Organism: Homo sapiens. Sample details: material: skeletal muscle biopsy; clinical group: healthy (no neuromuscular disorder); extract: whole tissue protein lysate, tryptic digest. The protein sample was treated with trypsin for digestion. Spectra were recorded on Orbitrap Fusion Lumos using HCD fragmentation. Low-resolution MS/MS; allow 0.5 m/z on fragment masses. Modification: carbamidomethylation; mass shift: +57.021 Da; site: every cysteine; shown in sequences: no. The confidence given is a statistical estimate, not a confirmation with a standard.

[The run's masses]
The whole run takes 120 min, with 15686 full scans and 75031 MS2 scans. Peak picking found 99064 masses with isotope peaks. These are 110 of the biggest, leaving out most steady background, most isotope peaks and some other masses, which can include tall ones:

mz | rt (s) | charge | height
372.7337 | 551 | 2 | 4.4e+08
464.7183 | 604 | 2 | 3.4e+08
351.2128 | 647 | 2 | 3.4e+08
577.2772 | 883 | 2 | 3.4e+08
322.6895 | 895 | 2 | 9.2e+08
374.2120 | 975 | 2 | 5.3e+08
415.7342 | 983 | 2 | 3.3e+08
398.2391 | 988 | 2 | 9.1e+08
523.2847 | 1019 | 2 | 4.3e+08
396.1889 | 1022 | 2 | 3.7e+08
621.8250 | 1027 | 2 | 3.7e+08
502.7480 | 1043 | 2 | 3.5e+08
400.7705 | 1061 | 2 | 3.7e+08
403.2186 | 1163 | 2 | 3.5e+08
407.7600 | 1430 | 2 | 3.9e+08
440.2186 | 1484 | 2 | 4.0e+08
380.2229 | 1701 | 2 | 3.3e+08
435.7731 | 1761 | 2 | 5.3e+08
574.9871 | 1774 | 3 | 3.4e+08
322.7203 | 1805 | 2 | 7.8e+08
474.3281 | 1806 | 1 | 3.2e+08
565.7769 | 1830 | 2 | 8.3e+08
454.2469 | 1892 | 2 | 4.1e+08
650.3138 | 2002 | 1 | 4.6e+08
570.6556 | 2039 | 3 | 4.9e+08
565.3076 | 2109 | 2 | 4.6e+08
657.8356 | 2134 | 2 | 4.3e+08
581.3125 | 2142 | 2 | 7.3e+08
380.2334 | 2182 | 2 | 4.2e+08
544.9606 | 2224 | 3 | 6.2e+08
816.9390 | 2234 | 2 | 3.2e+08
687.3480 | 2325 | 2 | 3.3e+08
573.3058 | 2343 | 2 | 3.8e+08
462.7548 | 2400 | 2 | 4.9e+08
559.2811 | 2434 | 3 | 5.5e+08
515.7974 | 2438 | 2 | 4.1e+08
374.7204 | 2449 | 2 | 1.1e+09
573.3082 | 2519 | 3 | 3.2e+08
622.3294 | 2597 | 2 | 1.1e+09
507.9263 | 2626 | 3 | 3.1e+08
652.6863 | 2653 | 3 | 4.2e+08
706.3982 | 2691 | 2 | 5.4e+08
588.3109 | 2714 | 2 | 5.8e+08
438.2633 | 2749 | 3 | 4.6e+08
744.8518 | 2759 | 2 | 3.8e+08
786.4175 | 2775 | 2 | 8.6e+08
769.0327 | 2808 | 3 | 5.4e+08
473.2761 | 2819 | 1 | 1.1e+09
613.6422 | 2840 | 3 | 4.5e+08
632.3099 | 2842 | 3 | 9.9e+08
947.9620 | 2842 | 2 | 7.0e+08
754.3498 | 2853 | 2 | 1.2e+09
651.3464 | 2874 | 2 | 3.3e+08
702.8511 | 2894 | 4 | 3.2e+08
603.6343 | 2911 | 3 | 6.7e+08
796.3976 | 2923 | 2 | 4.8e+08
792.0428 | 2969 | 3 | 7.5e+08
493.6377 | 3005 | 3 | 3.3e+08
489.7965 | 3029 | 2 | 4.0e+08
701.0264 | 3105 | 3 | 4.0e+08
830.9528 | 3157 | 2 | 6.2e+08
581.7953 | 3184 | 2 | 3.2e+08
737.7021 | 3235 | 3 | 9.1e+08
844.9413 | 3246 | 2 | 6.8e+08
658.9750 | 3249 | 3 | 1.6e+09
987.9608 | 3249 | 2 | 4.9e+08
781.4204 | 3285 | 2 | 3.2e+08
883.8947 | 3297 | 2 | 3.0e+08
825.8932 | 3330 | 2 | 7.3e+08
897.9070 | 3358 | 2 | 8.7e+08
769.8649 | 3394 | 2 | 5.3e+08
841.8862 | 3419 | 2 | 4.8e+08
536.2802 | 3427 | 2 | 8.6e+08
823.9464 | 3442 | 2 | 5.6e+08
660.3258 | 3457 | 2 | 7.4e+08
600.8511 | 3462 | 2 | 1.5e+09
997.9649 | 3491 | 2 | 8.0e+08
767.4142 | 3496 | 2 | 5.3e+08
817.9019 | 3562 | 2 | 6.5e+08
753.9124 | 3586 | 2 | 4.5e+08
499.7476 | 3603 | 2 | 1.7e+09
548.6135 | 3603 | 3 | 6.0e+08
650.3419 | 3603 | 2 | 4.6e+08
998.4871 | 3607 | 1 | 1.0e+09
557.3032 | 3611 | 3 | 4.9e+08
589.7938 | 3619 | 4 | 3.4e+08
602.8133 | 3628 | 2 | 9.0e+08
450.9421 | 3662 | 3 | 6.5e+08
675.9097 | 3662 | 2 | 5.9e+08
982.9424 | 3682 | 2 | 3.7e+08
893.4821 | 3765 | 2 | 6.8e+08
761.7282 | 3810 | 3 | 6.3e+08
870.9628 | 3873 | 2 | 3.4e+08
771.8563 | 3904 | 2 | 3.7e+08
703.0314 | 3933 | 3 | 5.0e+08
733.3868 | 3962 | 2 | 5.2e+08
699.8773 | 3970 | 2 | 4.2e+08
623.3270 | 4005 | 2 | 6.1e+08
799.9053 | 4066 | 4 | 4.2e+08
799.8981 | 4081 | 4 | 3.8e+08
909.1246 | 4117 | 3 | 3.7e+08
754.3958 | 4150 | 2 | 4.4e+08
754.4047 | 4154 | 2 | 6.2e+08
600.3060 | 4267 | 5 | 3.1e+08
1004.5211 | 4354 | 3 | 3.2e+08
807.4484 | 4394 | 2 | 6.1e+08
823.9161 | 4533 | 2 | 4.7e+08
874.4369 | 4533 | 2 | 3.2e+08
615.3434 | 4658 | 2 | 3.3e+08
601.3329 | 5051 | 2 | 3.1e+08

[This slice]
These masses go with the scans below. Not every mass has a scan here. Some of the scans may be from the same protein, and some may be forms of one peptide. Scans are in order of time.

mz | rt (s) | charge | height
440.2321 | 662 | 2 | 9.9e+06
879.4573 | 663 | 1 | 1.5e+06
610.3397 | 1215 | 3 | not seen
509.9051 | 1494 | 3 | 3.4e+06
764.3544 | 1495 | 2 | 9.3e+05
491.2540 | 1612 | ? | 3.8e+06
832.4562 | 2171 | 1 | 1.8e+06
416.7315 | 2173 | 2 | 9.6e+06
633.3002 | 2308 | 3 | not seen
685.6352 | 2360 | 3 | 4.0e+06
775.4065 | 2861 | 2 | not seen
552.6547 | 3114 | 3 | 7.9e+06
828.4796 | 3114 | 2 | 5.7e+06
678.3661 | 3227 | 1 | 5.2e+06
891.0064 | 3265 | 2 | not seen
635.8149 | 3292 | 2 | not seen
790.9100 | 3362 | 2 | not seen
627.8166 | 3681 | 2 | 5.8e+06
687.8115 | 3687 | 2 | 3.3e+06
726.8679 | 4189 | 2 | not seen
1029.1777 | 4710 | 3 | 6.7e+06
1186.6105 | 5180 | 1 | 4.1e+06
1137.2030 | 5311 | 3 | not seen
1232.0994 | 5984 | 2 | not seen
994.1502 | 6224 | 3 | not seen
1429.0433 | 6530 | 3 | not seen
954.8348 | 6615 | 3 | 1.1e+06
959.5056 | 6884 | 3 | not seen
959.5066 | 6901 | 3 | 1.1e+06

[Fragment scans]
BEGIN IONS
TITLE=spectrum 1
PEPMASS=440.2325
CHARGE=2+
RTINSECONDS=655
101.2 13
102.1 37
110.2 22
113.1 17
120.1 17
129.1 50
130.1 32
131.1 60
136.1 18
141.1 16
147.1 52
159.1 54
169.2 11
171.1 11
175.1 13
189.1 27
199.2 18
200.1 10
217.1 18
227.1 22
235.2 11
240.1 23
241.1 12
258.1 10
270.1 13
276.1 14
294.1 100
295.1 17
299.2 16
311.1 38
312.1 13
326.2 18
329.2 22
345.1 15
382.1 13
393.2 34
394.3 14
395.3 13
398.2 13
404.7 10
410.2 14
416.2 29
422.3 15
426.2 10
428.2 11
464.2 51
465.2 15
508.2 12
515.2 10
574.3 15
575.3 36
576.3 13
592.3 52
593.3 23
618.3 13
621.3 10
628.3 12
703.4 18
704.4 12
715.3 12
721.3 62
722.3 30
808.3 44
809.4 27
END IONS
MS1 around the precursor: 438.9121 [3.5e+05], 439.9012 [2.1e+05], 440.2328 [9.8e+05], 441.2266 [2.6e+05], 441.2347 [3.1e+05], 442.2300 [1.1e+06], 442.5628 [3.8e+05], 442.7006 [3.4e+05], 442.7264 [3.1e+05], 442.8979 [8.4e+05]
Proposed sequence: ASEQAVFK (99%)
Fragment ions: 294.1 [y2], 721.3 [y6], 131.1 [a2], 159.1 [b2], 592.3 [y5], 147.1 [y1], 464.2 [y4], 129.1 [y1-H2O], 808.3 [y7], 393.2 [y3], 722.3 [y6 13C], 416.2 [b4], 809.4 [y7 13C], 593.3 [y5 13C], 703.4 [y6-H2O], 120.1 [imm. F], 141.1 [b2-H2O], 465.2 [y4 13C], 276.1 [y2-H2O], 398.2 [b4-H2O], 270.1 [b3-H2O], 715.3 [b7-H2O], 404.7 [y7 2+]

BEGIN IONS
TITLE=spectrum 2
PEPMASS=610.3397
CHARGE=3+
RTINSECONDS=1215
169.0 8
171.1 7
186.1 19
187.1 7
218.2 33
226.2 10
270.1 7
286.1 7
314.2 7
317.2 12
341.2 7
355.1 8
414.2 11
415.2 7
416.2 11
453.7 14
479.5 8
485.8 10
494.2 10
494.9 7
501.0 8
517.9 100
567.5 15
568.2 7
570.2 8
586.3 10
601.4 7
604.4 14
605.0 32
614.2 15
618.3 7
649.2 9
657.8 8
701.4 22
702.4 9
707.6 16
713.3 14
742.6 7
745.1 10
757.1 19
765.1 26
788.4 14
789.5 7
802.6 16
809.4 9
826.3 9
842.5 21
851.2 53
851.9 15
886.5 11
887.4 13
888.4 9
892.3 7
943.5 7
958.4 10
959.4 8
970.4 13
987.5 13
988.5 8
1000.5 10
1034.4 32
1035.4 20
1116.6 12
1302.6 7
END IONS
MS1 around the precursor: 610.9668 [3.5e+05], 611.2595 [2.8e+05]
Proposed sequence: KPDSVSVETGKDAVVVAK (99%)
Fragment ions: 851.2 [y17 2+], 218.2 [y2], 701.4 [y7], 757.1 [b15 2+], 802.6 [y16 2+], 707.6 [b14 2+], 614.2 [b6], 604.4 [p-H2O 3+], 713.3 [b7], 987.5 [y10], 1116.6 [y11], 317.2 [y3], 886.5 [y9], 416.2 [y4], 226.2 [b2], 494.2 [y10 2+], 745.1 [y15 2+], 1000.5 [b10], 586.3 [y6 or a6], 702.4 [y7 13C], 988.5 [y10 13C], 657.8 [b13 2+], 501.0 [b10 2+], 943.5 [b9], 171.1 [b3 2+], 1302.6 [y13], 341.2 [b3]

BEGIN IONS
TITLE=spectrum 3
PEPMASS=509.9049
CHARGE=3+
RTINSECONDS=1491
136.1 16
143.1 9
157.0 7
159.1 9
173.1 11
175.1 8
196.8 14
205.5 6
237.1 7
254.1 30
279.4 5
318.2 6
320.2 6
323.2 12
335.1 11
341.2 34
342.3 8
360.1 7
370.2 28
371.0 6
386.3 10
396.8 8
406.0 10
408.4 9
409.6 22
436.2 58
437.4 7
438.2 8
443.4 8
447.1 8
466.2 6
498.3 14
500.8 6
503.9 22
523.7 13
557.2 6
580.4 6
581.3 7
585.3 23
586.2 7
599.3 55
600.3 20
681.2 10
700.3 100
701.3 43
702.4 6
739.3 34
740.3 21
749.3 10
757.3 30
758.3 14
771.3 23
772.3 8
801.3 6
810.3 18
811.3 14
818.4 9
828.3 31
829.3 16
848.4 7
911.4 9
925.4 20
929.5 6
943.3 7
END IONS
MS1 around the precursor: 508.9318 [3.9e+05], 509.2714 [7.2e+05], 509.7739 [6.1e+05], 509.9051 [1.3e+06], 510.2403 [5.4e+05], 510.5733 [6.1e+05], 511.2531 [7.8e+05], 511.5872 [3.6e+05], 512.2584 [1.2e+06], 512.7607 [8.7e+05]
Proposed sequence: RPSPFDAGTYTCR (99%)
Fragment ions: 700.3 [y5], 436.2 [y3], 599.3 [y4], 701.3 [y5 13C], 341.2 [b3], 828.3 [y7], 757.3 [y6], 254.1 [b2], 370.2 [y6-H2O 2+], 585.3 [b5], 771.3 [b7], 503.9 [p-H2O 3+], 925.4 [y8-H2O], 600.3 [y4 13C], 810.3 [b8-H2O or y7-H2O], 829.3 [y7 13C], 136.1 [imm. Y], 758.3 [y6 13C], 323.2 [b3-H2O], 335.1 [y2], 386.3 [b7 2+], 911.4 [b9-H2O], 175.1 [y1], 772.3 [b7 13C], 438.2 [b4], 586.2 [b5 13C], 437.4 [y3 13C], 581.3 [y4-H2O], 237.1 [b2-NH3], 943.3 [y8], 157.0 [y1-H2O], 929.5 [b9]

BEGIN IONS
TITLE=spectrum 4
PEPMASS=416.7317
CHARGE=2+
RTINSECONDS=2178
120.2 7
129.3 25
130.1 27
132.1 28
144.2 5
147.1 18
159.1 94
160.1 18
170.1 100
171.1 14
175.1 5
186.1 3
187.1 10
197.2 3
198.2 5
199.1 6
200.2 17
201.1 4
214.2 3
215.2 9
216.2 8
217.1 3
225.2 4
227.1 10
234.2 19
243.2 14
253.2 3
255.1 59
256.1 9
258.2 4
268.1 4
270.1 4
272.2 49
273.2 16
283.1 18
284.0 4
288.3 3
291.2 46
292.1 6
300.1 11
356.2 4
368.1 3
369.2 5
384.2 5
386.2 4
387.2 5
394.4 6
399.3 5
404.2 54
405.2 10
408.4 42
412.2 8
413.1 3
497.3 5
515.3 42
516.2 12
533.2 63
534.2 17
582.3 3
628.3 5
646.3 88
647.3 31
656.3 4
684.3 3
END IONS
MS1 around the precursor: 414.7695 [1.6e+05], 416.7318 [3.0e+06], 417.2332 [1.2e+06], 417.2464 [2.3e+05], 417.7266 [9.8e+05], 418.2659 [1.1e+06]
Proposed sequence: WLELGSK (99%)
Fragment ions: 646.3 [y6], 533.2 [y5], 404.2 [y4], 272.2 [a2], 291.2 [y3], 647.3 [y6 13C], 130.1 [y1-NH3], 234.2 [y2], 147.1 [y1], 283.1 [b2-NH3], 534.2 [y5 13C], 300.1 [b2], 405.2 [y4 13C], 387.2 [y4-NH3], 628.3 [y6-H2O], 386.2 [y4-H2O]

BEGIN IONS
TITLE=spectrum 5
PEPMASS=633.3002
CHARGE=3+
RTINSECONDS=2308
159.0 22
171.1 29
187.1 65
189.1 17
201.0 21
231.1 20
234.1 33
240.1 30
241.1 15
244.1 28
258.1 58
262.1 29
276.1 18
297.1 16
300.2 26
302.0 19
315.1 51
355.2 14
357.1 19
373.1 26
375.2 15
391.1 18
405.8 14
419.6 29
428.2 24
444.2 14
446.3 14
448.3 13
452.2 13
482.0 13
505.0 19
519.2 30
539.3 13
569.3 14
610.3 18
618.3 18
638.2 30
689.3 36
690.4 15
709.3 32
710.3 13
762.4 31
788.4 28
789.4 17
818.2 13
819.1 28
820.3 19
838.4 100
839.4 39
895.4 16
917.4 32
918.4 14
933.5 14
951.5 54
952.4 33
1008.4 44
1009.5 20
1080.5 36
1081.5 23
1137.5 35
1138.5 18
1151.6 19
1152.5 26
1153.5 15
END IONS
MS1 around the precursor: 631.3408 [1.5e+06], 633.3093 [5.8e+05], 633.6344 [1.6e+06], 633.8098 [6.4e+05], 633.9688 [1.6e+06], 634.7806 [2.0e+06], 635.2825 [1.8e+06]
Proposed sequence: CTLADDAAYEVAVKDEK (99%)
Fragment ions: 258.1 [y2-H2O], 1080.5 [y9], 689.3 [y6], 234.1 [a2], 917.4 [y8], 762.4 [y14 2+], 519.2 [y4], 262.1 [b2], 819.1 [y15 2+], 244.1 [b2-H2O], 788.4 [y7], 373.1 [y3-H2O], 428.2 [b4-H2O], 1081.5 [y9 13C], 1151.6 [y10], 357.1 [b3-H2O], 391.1 [y3], 618.3 [y5], 276.1 [y2], 789.4 [y7 13C], 375.2 [b3], 918.4 [y8 13C], 818.2 [b8]

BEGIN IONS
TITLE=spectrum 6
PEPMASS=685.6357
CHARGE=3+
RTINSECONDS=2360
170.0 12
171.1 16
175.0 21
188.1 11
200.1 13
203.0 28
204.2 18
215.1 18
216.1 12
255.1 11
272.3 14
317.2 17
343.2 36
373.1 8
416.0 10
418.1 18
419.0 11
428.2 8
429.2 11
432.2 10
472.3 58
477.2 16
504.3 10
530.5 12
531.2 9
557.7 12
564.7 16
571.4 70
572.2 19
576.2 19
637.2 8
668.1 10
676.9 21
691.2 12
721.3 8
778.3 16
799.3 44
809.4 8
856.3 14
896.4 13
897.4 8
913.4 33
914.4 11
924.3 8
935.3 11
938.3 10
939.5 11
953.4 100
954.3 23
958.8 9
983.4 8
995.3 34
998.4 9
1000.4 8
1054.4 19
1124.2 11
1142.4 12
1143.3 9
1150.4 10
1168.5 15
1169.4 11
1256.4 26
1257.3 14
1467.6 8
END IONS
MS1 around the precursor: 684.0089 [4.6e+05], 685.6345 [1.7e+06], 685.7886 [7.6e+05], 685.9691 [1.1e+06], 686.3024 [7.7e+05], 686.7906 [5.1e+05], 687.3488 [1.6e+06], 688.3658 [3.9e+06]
Proposed sequence: AKDTCDSCGFNIDVEAPR (99%)
Fragment ions: 571.4 [y5], 472.3 [y4], 799.3 [y7], 343.2 [y3], 995.3 [b9], 913.4 [y8], 1256.4 [b11], 175.0 [y1], 572.2 [y5 13C], 576.2 [b5], 778.3 [b7], 272.3 [y2], 1257.3 [b11 13C], 896.4 [y8-NH3], 200.1 [b2], 691.2 [b6], 1142.4 [b10], 255.1 [y2-NH3], 914.4 [y8 13C], 416.0 [b4], 938.3 [b8], 1143.3 [b10 13C], 531.2 [y9 2+], 1467.6 [b13-NH3], 983.4 [y17-H2O 2+], 897.4 [y8-NH3 13C]

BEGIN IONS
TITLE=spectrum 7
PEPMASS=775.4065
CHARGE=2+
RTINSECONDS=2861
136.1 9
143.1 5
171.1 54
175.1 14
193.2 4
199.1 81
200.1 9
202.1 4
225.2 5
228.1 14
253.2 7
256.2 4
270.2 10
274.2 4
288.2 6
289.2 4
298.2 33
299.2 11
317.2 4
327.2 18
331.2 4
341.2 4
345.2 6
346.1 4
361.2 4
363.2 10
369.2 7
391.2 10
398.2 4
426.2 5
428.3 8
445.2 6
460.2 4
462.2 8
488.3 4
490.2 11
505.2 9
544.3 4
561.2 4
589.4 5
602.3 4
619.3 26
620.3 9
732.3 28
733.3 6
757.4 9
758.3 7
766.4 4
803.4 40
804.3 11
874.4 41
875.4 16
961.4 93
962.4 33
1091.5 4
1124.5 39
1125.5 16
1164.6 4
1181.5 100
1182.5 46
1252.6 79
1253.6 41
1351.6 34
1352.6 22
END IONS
Proposed sequence: VVVAGYSAALNCAVR (90%)
Fragment ions: 1181.5 [y11], 961.4 [y9], 199.1 [b2], 1252.6 [y12], 171.1 [a2], 1182.5 [y11 13C], 874.4 [y8], 1253.6 [y12 13C], 803.4 [y7], 1124.5 [y10], 1351.6 [y13], 298.2 [b3], 962.4 [y9 13C], 732.3 [y6], 619.3 [y5], 1352.6 [y13 13C], 327.2 [y3-H2O], 1125.5 [y10 13C], 875.4 [y8 13C], 175.1 [y1], 804.3 [y7 13C], 270.2 [a3], 620.3 [y5 13C], 136.1 [imm. Y], 505.2 [y4], 369.2 [b4], 733.3 [y6 13C], 345.2 [y3], 426.2 [b5], 589.4 [b6], 602.3 [y5-NH3], 398.2 [a5], 341.2 [a4], 274.2 [y2], 256.2 [y2-H2O], 561.2 [a6], 488.3 [y4-NH3], 1164.6 [y11-NH3], 766.4 [p-H2O 2+]

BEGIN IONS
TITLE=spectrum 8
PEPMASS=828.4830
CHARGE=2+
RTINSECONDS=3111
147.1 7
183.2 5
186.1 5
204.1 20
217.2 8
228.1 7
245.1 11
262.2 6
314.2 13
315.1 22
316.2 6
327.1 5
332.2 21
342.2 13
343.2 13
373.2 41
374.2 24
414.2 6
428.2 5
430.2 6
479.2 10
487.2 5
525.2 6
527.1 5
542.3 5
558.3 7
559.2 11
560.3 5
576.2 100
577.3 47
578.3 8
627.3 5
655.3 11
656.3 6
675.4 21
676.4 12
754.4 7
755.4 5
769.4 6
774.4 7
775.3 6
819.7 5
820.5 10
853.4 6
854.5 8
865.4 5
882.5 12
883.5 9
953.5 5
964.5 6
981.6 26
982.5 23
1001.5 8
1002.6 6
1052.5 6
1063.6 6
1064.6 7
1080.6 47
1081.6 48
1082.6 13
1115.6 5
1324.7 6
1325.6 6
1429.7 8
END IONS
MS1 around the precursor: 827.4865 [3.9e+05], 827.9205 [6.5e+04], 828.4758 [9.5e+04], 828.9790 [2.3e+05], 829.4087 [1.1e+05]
Proposed sequence: KVGEQLNLVVPFQGK (90%)
Fragment ions: 576.2 [y5], 1080.6 [b10], 577.3 [y5 13C], 981.6 [b9], 315.1 [y3-NH3], 332.2 [y3], 675.4 [y6], 204.1 [y2], 314.2 [y3-H2O], 882.5 [b8], 676.4 [y6 13C], 655.3 [b6], 559.2 [y5-NH3], 479.2 [y4], 1001.5 [y9], 854.5 [a8], 774.4 [y7], 558.3 [y5-H2O], 147.1 [y1], 228.1 [b2], 1063.6 [b10-NH3], 769.4 [b7], 1002.6 [y9 13C], 525.2 [b5-NH3], 414.2 [b4], 964.5 [b9-NH3], 656.3 [b6 13C], 1052.5 [a10], 1324.7 [b12], 1325.6 [b12 13C], 186.1 [y2-H2O], 627.3 [a6], 560.3 [y5-NH3 13C], 865.4 [b8-NH3], 953.5 [a9], 542.3 [b5]

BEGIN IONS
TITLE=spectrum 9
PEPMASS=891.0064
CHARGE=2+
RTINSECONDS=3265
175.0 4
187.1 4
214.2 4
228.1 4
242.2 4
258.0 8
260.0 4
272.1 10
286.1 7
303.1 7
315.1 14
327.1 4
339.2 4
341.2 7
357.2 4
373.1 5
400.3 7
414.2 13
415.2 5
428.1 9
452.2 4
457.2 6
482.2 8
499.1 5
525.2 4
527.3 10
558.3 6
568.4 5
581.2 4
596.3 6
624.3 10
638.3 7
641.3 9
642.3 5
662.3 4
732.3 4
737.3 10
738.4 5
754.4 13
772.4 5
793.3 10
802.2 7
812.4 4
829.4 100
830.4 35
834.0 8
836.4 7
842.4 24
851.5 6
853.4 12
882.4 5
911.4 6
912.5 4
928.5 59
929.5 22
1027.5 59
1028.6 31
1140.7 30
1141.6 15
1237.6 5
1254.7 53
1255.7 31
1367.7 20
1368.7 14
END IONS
Proposed sequence: VGEQLNLVVPFQGKPR (99%)
Fragment ions: 829.4 [y7], 1027.5 [y9], 928.5 [y8], 1254.7 [y11], 830.4 [y7 13C], 1028.6 [y9 13C], 1255.7 [y11 13C], 1140.7 [y10], 929.5 [y8 13C], 1367.7 [y12], 1141.6 [y10 13C], 1368.7 [y12 13C], 754.4 [b7], 414.2 [b4], 853.4 [b8], 272.1 [y2], 527.3 [b5], 624.3 [b6-NH3], 737.3 [b7-NH3], 641.3 [b6], 258.0 [a3], 400.3 [y3], 836.4 [b8-NH3], 286.1 [b3], 457.2 [y4], 911.4 [y8-NH3], 1237.6 [y11-NH3], 568.4 [y5-NH3], 738.4 [b7-NH3 13C], 642.3 [b6 13C], 812.4 [y7-NH3], 732.3 [y6], 175.0 [y1]

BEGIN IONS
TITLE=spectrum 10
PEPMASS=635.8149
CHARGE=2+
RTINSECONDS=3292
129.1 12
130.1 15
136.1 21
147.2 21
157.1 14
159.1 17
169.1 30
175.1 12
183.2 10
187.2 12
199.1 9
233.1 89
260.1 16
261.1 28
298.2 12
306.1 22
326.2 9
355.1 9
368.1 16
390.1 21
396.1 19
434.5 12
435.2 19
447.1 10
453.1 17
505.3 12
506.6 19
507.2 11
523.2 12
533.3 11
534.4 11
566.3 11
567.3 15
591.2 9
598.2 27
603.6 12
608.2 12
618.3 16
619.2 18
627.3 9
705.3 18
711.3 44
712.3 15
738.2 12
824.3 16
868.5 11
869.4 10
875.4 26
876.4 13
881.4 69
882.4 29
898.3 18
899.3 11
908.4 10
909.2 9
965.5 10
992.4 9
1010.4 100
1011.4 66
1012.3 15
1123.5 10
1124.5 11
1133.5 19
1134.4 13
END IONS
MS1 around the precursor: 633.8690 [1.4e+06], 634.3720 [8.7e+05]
Proposed sequence: M[Oxidation]IEGILYEMR (99%)
Fragment ions: 1010.4 [y8], 233.1 [a2], 881.4 [y7], 1011.4 [y8 13C], 711.3 [y5], 882.4 [y7 13C], 261.1 [b2], 598.2 [y4], 306.1 [y2], 136.1 [imm. Y], 390.1 [b3], 435.2 [y3], 824.3 [y6], 712.3 [y5 13C], 157.1 [y1-H2O], 175.1 [y1], 965.5 [b8], 1123.5 [y9], 447.1 [b4], 992.4 [y8-H2O]

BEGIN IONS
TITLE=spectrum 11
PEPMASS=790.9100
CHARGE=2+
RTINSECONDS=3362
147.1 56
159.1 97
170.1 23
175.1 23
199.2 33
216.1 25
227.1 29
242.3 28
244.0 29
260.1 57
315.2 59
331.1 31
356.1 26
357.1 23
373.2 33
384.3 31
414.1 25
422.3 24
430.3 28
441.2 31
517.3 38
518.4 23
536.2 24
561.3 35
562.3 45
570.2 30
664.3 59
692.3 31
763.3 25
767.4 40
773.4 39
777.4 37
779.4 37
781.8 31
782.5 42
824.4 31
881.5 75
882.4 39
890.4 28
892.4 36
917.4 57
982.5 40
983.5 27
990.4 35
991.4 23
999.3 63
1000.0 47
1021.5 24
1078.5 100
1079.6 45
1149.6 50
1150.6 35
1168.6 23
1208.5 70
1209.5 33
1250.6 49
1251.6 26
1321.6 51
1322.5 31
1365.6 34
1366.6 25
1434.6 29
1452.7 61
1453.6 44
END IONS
Proposed sequence: KSDTAGELDFSGLLK (99%)
Fragment ions: 1078.5 [y10], 1208.5 [b12], 1452.7 [y14], 664.3 [y6], 917.4 [b9], 260.1 [y2], 147.1 [y1], 1321.6 [b13], 1149.6 [y11], 1250.6 [y12], 1079.6 [y10 13C], 1453.6 [y14 13C], 517.3 [y5], 779.4 [y7], 892.4 [y8], 1150.6 [y11 13C], 1365.6 [y13], 373.2 [y3], 1209.5 [b12 13C], 331.1 [b3], 1322.5 [b13 13C], 781.8 [p-H2O 2+], 1434.6 [b14], 430.3 [y4], 242.3 [y2-H2O], 356.1 [y3-NH3], 1251.6 [y12 13C], 1366.6 [y13 13C], 414.1 [b4-H2O], 216.1 [b2], 1021.5 [y9]

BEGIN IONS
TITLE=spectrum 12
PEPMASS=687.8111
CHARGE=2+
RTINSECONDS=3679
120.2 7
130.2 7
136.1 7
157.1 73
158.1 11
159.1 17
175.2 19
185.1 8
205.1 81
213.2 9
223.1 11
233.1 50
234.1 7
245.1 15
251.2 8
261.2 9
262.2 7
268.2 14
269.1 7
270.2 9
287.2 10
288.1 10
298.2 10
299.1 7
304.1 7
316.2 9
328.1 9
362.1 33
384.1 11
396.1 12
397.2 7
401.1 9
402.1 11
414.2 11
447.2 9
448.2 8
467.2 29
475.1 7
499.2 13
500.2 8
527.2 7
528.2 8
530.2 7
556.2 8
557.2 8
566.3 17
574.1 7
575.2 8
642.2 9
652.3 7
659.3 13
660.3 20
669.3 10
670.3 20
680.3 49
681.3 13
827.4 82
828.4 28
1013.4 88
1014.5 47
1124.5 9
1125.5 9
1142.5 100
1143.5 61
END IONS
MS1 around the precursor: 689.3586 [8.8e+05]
Proposed sequence: TMEWFNVYER (99%)
Fragment ions: 1142.5 [y8], 1013.4 [y7], 827.4 [y6], 205.1 [a2], 157.1 [y1-H2O], 1143.5 [y8 13C], 233.1 [b2], 680.3 [y5], 1014.5 [y7 13C], 362.1 [b3], 467.2 [y3], 828.4 [y6 13C], 175.2 [y1], 159.1 [imm. W], 566.3 [y4], 681.3 [y5 13C], 414.2 [y6 2+], 287.2 [y2-NH3], 1124.5 [y8-H2O], 136.1 [imm. Y], 304.1 [y2], 120.2 [imm. F], 530.2 [b4-H2O]

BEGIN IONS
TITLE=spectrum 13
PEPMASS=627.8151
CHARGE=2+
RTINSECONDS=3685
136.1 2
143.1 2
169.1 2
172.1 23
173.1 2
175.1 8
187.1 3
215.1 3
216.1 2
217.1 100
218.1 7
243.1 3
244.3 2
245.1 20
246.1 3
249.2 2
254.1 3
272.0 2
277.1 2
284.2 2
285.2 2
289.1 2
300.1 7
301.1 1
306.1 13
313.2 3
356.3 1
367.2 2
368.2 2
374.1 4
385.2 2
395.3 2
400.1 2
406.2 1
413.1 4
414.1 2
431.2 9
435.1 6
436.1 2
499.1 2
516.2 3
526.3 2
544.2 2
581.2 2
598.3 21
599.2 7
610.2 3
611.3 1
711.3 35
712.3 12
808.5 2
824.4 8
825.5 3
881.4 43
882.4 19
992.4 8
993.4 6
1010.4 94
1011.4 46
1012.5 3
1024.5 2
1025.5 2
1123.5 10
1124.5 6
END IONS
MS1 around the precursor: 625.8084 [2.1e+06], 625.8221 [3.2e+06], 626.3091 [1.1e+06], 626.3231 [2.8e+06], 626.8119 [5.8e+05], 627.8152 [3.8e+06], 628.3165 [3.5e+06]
Against scan 10, this peptide measures about 16.00 Da lighter. Shared peaks include that scan's y2, y3, y4, y5, y6, y7, y8 and y9. Shifted by that mass: that scan's b2 to 245.1, b3 to 374.1, b4 to 431.2.
Proposed sequence: MIEGILYEMR (99%)
Fragment ions: 217.1 [a2], 1010.4 [y8], 1011.4 [y8 13C], 881.4 [y7], 711.3 [y5], 598.3 [y4], 245.1 [b2], 882.4 [y7 13C], 306.1 [y2], 712.3 [y5 13C], 1123.5 [y9], 431.2 [b4], 992.4 [y8-H2O], 175.1 [y1], 824.4 [y6], 599.2 [y4 13C], 435.1 [y3], 1124.5 [y9 13C], 374.1 [b3], 413.1 [b4-H2O], 516.2 [a5], 825.5 [y6 13C], 289.1 [y2-NH3], 581.2 [y4-NH3], 436.1 [y3 13C], 136.1 [imm. Y], 544.2 [b5]

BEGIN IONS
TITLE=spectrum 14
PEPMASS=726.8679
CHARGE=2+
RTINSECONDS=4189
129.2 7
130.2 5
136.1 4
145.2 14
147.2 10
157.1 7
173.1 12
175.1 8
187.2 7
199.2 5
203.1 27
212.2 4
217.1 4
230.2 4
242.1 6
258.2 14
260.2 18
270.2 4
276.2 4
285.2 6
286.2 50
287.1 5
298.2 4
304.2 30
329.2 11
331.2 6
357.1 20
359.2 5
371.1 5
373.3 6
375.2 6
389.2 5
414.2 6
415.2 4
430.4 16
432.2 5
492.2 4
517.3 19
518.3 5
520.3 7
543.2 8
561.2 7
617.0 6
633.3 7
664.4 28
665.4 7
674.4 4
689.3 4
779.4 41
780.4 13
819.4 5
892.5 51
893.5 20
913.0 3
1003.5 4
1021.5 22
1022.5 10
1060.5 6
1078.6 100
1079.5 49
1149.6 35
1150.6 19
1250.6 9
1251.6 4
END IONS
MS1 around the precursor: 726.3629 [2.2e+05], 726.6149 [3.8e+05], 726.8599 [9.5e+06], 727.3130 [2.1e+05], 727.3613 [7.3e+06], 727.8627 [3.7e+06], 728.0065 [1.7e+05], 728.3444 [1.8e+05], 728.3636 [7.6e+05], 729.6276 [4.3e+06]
Relative to scan 11, this peptide measures about 128.08 Da lighter. Shared peaks include that scan's y5, y6, y7, y8, y9, y10, y11 and y12. Moved by the same mass: that scan's b3 to 203.1 (b2 here).
Proposed sequence: SDTAGELDFSGLLK (99%)
Fragment ions: 1078.6 [y10], 892.5 [y8], 286.2 [b3-H2O], 1079.5 [y10 13C], 779.4 [y7], 1149.6 [y11], 304.2 [b3], 664.4 [y6], 203.1 [b2], 1021.5 [y9], 893.5 [y8 13C], 357.1 [b4-H2O], 1150.6 [y11 13C], 517.3 [y5], 260.2 [y2], 430.4 [y4], 780.4 [y7 13C], 1022.5 [y9 13C], 147.2 [y1], 1250.6 [y12], 175.1 [a2], 543.2 [b6-H2O], 665.4 [y6 13C], 561.2 [b6], 129.2 [y1-H2O], 373.3 [y3], 1060.5 [y10-H2O], 414.2 [b5-H2O], 242.1 [y2-H2O], 375.2 [b4], 432.2 [b5], 518.3 [y5 13C], 1251.6 [y12 13C], 1003.5 [y9-H2O], 276.2 [a3]

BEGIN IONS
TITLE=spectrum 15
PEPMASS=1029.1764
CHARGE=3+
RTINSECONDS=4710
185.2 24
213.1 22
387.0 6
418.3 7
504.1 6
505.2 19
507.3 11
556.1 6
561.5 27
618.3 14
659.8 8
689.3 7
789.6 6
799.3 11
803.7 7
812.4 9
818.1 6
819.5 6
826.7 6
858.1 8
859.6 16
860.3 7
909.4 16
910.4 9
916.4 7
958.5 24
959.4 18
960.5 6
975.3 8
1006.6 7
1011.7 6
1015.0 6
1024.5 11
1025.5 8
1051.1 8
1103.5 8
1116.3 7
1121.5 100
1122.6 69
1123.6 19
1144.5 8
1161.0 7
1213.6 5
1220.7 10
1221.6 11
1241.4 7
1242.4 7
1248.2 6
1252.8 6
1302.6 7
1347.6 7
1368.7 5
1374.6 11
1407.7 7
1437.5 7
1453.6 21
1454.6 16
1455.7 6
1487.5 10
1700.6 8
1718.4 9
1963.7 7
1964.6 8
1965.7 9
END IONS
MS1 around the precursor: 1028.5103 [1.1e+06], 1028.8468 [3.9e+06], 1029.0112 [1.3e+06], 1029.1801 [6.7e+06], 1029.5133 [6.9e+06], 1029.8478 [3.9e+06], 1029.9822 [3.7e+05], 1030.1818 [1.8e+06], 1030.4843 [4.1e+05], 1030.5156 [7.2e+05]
Proposed sequence: LVIDDVRPEDEGDYTFVPDGYALSLSAK via the M+1 peak (40%); else none of these (60%)
Fragment ions: 1121.5 [y11], 1122.6 [y11 13C], 561.5 [y11 2+], 185.2 [a2], 213.1 [b2], 1453.6 [b13], 505.2 [y5], 859.6 [b15 2+], 909.4 [y9], 1454.6 [b13 13C], 618.3 [y6], 1024.5 [y10], 1220.7 [y12], 910.4 [y9 13C], 1025.5 [y10 13C], 1103.5 [y11-H2O], 1964.6 [b17 13C], 1006.6 [y10-H2O], 1963.7 [b17], 689.3 [y7], 418.3 [y4], 556.1 [b5]

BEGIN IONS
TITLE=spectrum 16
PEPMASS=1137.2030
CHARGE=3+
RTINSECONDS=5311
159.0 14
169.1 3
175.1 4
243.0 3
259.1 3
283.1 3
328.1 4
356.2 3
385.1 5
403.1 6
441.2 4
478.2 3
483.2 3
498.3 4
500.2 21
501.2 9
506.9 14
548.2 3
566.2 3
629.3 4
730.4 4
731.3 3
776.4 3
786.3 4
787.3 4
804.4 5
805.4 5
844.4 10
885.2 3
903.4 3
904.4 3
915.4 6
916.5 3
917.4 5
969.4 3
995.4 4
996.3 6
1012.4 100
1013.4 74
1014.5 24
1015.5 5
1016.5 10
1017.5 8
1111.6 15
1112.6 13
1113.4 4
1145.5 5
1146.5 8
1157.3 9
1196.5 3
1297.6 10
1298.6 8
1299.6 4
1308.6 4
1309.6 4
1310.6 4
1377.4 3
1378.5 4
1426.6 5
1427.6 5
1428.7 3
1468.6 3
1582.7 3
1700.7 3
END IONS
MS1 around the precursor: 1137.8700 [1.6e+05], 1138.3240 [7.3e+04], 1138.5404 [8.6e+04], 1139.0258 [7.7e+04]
Proposed sequence: IGAGGIDGYLVEYCLEGSEEWVPANTEPVER (99%)
Fragment ions: 1012.4 [y9], 1013.4 [y9 13C], 500.2 [y4], 1111.6 [y10], 159.0 [imm. W], 506.9 [y9 2+], 1297.6 [y11], 844.4 [y7], 1016.5 [b11], 501.2 [y4 13C], 1298.6 [y11 13C], 1017.5 [b11 13C], 915.4 [y8], 403.1 [y3], 917.4 [b10], 1145.5 [b12], 385.1 [y3-H2O], 804.4 [b9], 1426.6 [y12], 1308.6 [b13], 1309.6 [b13 13C], 629.3 [y5], 175.1 [y1], 328.1 [a5], 786.3 [b9-H2O], 441.2 [a6], 730.4 [y6], 995.4 [y9-NH3], 916.5 [y8 13C], 1468.6 [b14], 776.4 [a9], 483.2 [y4-NH3], 356.2 [b5], 566.2 [b7-H2O]

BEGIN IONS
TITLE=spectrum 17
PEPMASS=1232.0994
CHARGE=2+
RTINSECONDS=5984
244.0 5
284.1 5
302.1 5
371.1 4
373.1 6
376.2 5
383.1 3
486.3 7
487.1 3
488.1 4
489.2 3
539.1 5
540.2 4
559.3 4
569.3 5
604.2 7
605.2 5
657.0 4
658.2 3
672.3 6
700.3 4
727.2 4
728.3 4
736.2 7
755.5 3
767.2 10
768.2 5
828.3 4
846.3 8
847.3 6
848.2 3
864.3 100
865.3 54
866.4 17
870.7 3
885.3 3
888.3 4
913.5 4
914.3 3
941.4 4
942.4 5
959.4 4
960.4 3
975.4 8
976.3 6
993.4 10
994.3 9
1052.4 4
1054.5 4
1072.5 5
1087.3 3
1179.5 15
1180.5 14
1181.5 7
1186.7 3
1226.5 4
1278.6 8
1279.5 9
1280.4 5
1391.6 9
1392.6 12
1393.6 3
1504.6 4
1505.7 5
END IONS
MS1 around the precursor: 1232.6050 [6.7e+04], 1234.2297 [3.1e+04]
Proposed sequence: ITSVGEDWAILVWEPPMYDGGK (99%)
Fragment ions: 864.3 [y8], 865.3 [y8 13C], 1179.5 [y10], 1180.5 [y10 13C], 993.4 [y9], 767.2 [y7], 1391.6 [y12], 1278.6 [y11], 846.3 [y8-H2O], 975.4 [y9-H2O], 284.1 [b3-H2O], 1072.5 [b10], 376.2 [y4], 768.2 [y7 13C], 569.3 [b6-H2O], 539.1 [y5], 302.1 [b3], 244.0 [y3-NH3], 959.4 [b9], 559.3 [a6], 941.4 [b9-H2O], 888.3 [b8], 1054.5 [b10-H2O], 383.1 [b4-H2O]

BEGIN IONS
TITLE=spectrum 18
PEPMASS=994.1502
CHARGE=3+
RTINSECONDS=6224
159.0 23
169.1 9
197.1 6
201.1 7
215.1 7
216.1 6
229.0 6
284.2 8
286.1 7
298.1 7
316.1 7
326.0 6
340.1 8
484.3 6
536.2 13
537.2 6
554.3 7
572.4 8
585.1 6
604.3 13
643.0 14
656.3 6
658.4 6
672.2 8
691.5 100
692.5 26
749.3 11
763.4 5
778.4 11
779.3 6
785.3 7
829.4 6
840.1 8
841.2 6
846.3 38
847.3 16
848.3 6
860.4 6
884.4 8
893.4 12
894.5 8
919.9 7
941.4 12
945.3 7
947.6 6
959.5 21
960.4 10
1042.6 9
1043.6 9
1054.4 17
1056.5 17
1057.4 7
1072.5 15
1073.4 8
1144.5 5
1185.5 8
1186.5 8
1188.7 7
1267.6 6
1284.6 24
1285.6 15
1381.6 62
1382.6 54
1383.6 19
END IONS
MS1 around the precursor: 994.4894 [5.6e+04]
Compared with scan 17, the neutral mass is about 517.24 Da heavier. Shared peaks include scan 17's b9 and b10. Moved by the same mass: scan 17's y4 to 893.4 (y9 here), y5 to 1056.5 (y10 here), y7 to 1284.6 (y12 here), y8 to 1381.6 (y13 here).
Proposed sequence: ITSVGEDWAILVWEPPMYDGGKPVTGY (90%)
Fragment ions: 691.5 [y13 2+], 1381.6 [y13], 1382.6 [y13 13C], 1284.6 [y12], 159.0 [imm. W], 959.5 [b9], 1056.5 [y10], 1054.4 [b10-H2O], 1072.5 [b10], 1285.6 [y12 13C], 643.0 [y12 2+ or b12 2+], 536.2 [y5], 941.4 [b9-H2O], 893.4 [y9], 778.4 [y8], 960.4 [b9 13C], 1073.4 [b10 13C], 840.1 [b15-H2O 2+ or y15-H2O 2+], 1185.5 [b11], 340.1 [y3], 894.5 [y9 13C], 1057.4 [y10 13C], 215.1 [b2], 1188.7 [y21-H2O 2+], 779.3 [y8 13C], 860.4 [a8], 197.1 [b2-H2O], 1267.6 [y12-NH3]

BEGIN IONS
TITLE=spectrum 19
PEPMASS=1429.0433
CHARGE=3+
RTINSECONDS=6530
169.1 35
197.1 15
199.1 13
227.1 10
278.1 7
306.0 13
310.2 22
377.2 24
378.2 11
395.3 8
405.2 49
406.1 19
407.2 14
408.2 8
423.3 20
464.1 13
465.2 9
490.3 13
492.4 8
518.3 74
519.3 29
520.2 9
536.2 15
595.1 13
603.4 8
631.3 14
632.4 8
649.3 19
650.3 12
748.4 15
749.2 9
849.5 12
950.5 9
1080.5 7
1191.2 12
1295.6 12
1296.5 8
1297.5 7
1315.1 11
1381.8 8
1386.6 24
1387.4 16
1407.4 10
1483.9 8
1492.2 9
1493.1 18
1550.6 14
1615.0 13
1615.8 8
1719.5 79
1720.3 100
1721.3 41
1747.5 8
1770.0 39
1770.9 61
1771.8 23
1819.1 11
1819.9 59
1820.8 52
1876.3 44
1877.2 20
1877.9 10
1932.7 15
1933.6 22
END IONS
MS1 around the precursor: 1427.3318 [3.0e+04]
Proposed sequence: EPPVLIVTPLEDQQVFVGDRVEMAVEVSEEGAQVMWMK (90%)
Fragment ions: 518.3 [b5-H2O], 405.2 [b4-H2O], 519.3 [b5-H2O 13C], 423.3 [b4], 649.3 [b6], 406.1 [b4-H2O 13C], 536.2 [b5], 748.4 [b7], 631.3 [b6-H2O], 199.1 [a2], 595.1 [y4], 464.1 [y3], 306.0 [b3-H2O], 1191.2 [y21 2+], 1295.6 [y11], 849.5 [b8], 1819.1 [y32 2+], 227.1 [b2], 950.5 [y8], 1492.2 [y26 2+], 749.2 [b7 13C], 1381.8 [b25 2+], 395.3 [a4], 1296.5 [y11 13C], 278.1 [y2]

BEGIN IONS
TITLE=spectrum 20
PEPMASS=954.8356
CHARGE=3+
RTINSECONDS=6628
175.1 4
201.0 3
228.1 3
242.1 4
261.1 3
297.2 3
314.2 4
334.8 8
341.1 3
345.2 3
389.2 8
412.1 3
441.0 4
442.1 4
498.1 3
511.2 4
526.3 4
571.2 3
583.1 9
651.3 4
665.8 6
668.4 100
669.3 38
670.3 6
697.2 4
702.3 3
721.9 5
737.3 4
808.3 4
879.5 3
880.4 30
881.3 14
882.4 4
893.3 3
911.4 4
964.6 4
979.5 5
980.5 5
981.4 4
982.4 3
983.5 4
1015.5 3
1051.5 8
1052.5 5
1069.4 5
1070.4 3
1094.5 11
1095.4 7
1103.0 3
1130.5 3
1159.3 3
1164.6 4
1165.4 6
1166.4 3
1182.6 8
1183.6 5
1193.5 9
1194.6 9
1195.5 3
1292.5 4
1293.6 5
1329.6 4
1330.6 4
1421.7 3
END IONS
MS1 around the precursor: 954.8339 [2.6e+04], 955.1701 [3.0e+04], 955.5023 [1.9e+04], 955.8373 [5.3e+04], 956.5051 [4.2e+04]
Proposed sequence: VTNPVGEDVASIFLQVVDVPDPPEAVR (99%)
Fragment ions: 668.4 [y6], 669.3 [y6 13C], 880.4 [y8], 881.3 [y8 13C], 1094.5 [y10], 1193.5 [y11], 1182.6 [b12], 1051.5 [b11-H2O], 1095.4 [y10 13C], 1183.6 [b12 13C], 1069.4 [b11], 721.9 [b14 2+], 979.5 [y9], 697.2 [b7], 1164.6 [b12-H2O], 1329.6 [b13], 511.2 [b5], 911.4 [b9], 1330.6 [b13 13C], 1292.5 [y12], 651.3 [y6-NH3], 175.1 [y1], 297.2 [b3-H2O], 201.0 [b2], 412.1 [b4], 345.2 [y3], 1070.4 [b11 13C], 893.3 [b9-H2O]

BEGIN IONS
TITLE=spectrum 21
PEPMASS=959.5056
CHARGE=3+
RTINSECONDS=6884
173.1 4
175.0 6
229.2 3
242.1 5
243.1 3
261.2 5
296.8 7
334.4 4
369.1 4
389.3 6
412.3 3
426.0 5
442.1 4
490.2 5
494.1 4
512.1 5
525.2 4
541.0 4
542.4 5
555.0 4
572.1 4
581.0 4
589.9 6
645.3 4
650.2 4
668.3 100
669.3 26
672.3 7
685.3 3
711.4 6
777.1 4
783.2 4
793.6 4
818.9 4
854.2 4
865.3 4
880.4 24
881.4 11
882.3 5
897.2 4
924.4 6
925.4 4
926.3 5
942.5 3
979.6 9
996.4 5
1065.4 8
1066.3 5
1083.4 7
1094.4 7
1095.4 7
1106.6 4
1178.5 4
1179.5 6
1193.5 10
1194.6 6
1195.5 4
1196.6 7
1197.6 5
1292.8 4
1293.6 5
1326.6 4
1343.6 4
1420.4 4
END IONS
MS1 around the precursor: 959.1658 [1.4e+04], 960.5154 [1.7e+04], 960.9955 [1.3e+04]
Against scan 20, this peptide measures about 14.01 Da heavier. Shared peaks include scan 20's b4, y1, y6, y8, y9, y10, y11 and y12. Moved by the same mass: scan 20's b7 to 711.4, b12 to 1196.6, b13 to 1343.6.
Proposed sequence: VTNPVGE[Methyl]DVASIFLQVVDVPDPPEAVR (75%); else none of these (25%)
Fragment ions: 668.3 [y6], 669.3 [y6 13C], 880.4 [y8], 881.4 [y8 13C], 1193.5 [y11], 979.6 [y9], 1065.4 [b11-H2O], 672.3 [b13 2+], 1094.4 [y10], 1196.6 [b12], 711.4 [b7], 175.0 [y1], 1194.6 [y11 13C], 1179.5 [b12-NH3], 996.4 [b10], 1197.6 [b12 13C], 1066.3 [b11-H2O 13C], 1292.8 [y12], 783.2 [y7], 1178.5 [b12-H2O], 1343.6 [b13], 650.2 [y6-H2O], 412.3 [b4]

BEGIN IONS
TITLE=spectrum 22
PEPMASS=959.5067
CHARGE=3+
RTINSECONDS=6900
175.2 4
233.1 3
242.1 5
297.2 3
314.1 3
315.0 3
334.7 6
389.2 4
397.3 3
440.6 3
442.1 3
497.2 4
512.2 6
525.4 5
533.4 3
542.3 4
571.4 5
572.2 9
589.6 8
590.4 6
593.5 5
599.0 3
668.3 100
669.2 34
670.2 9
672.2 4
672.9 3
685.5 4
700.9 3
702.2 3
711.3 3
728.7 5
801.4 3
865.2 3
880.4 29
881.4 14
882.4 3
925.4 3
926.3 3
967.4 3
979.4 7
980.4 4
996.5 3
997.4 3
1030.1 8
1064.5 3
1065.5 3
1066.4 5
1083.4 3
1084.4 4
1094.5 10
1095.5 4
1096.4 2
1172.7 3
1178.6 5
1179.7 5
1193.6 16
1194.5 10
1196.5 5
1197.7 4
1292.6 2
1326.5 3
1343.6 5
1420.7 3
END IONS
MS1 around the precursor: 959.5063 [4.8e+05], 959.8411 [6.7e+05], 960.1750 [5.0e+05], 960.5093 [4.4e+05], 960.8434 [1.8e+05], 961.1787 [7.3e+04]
Relative to scan 20, this peptide measures about 14.01 Da heavier. Shared peaks include that scan's y1, y6, y8, y10, y11 and y12. Shifted by that mass: scan 20's b7 to 711.3, b9 to 925.4, b12 to 1196.5, b13 to 1343.6.
Proposed sequence: VTNPVGE[Methyl]DVASIFLQVVDVPDPPEAVR (70%); else none of these (30%)
Fragment ions: 668.3 [y6], 669.2 [y6 13C], 880.4 [y8], 1193.6 [y11], 881.4 [y8 13C], 1094.5 [y10], 1194.5 [y11 13C], 334.7 [y6 2+], 571.4 [y5], 1178.6 [b12-H2O], 1196.5 [b12], 1343.6 [b13], 1066.4 [b11-NH3], 1095.5 [y10 13C], 1197.7 [b12 13C], 175.2 [y1], 297.2 [b3-H2O], 315.0 [b3], 996.5 [b10], 925.4 [b9], 1420.7 [y13], 711.3 [b7], 440.6 [y8 2+], 1292.6 [y12]

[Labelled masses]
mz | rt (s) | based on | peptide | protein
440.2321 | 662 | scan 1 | ASEQAVFK | MYBPC2
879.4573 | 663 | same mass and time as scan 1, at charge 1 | ASEQAVFK | MYBPC2
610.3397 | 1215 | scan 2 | KPDSVSVETGKDAVVVAK | MYBPC2
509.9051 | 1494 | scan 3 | RPSPFDAGTYTCR | MYBPC2
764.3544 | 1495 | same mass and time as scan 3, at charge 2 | RPSPFDAGTYTCR | MYBPC2
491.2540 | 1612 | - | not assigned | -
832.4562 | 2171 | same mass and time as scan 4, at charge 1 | WLELGSK | MYBPC2
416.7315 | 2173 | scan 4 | WLELGSK | MYBPC2
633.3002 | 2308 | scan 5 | CTLADDAAYEVAVKDEK | MYBPC2
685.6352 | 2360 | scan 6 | AKDTCDSCGFNIDVEAPR | MYBPC2
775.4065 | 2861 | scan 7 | VVVAGYSAALNCAVR | MYBPC2
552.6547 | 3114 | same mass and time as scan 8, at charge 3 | KVGEQLNLVVPFQGK | MYBPC2
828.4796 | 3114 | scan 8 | KVGEQLNLVVPFQGK | MYBPC2
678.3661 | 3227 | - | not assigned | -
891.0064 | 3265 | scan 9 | VGEQLNLVVPFQGKPR | MYBPC2
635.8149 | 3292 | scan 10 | M[Oxidation]IEGILYEMR | MYBPC2
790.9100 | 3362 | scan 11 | KSDTAGELDFSGLLK | MYBPC2
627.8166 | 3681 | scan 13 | MIEGILYEMR | MYBPC2
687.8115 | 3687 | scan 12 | TMEWFNVYER | MYBPC2
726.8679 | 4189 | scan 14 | SDTAGELDFSGLLK | MYBPC2
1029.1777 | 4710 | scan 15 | LVIDDVRPEDEGDYTFVPDGYALSLSAK via the M+1 peak (only a guess) | MYBPC2, if the peptide is right
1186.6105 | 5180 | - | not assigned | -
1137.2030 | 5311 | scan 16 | IGAGGIDGYLVEYCLEGSEEWVPANTEPVER | MYBPC2
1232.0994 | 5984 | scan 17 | ITSVGEDWAILVWEPPMYDGGK | MYBPC2
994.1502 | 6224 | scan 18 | ITSVGEDWAILVWEPPMYDGGKPVTGY | MYBPC2
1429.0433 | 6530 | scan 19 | EPPVLIVTPLEDQQVFVGDRVEMAVEVSEEGAQVMWMK | MYBPC2
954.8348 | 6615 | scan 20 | VTNPVGEDVASIFLQVVDVPDPPEAVR | MYBPC2
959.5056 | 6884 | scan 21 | VTNPVGE[Methyl]DVASIFLQVVDVPDPPEAVR (uncertain) | MYBPC2, if the peptide is right
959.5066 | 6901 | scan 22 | VTNPVGE[Methyl]DVASIFLQVVDVPDPPEAVR (uncertain) | MYBPC2, if the peptide is right

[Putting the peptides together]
- Scans 1, 2, 3, 4, 5, 6, 7, 8, 9, 10, 11, 12, 13, 14, 16, 17, 18, 19 and 20: 18 peptides of Myosin-binding protein C, fast-type (MYBPC2, Q14324). These scans cover residues 57-74, 93-99, 140-157, 175-189, 318-334, 343-380, 452-459, 620-673, 703-712, 763-793, 853-869, 976-985, 1058-1072 and 1109-1121 of its 1141 residues. Scans 15, 21 and 22 may belong here too.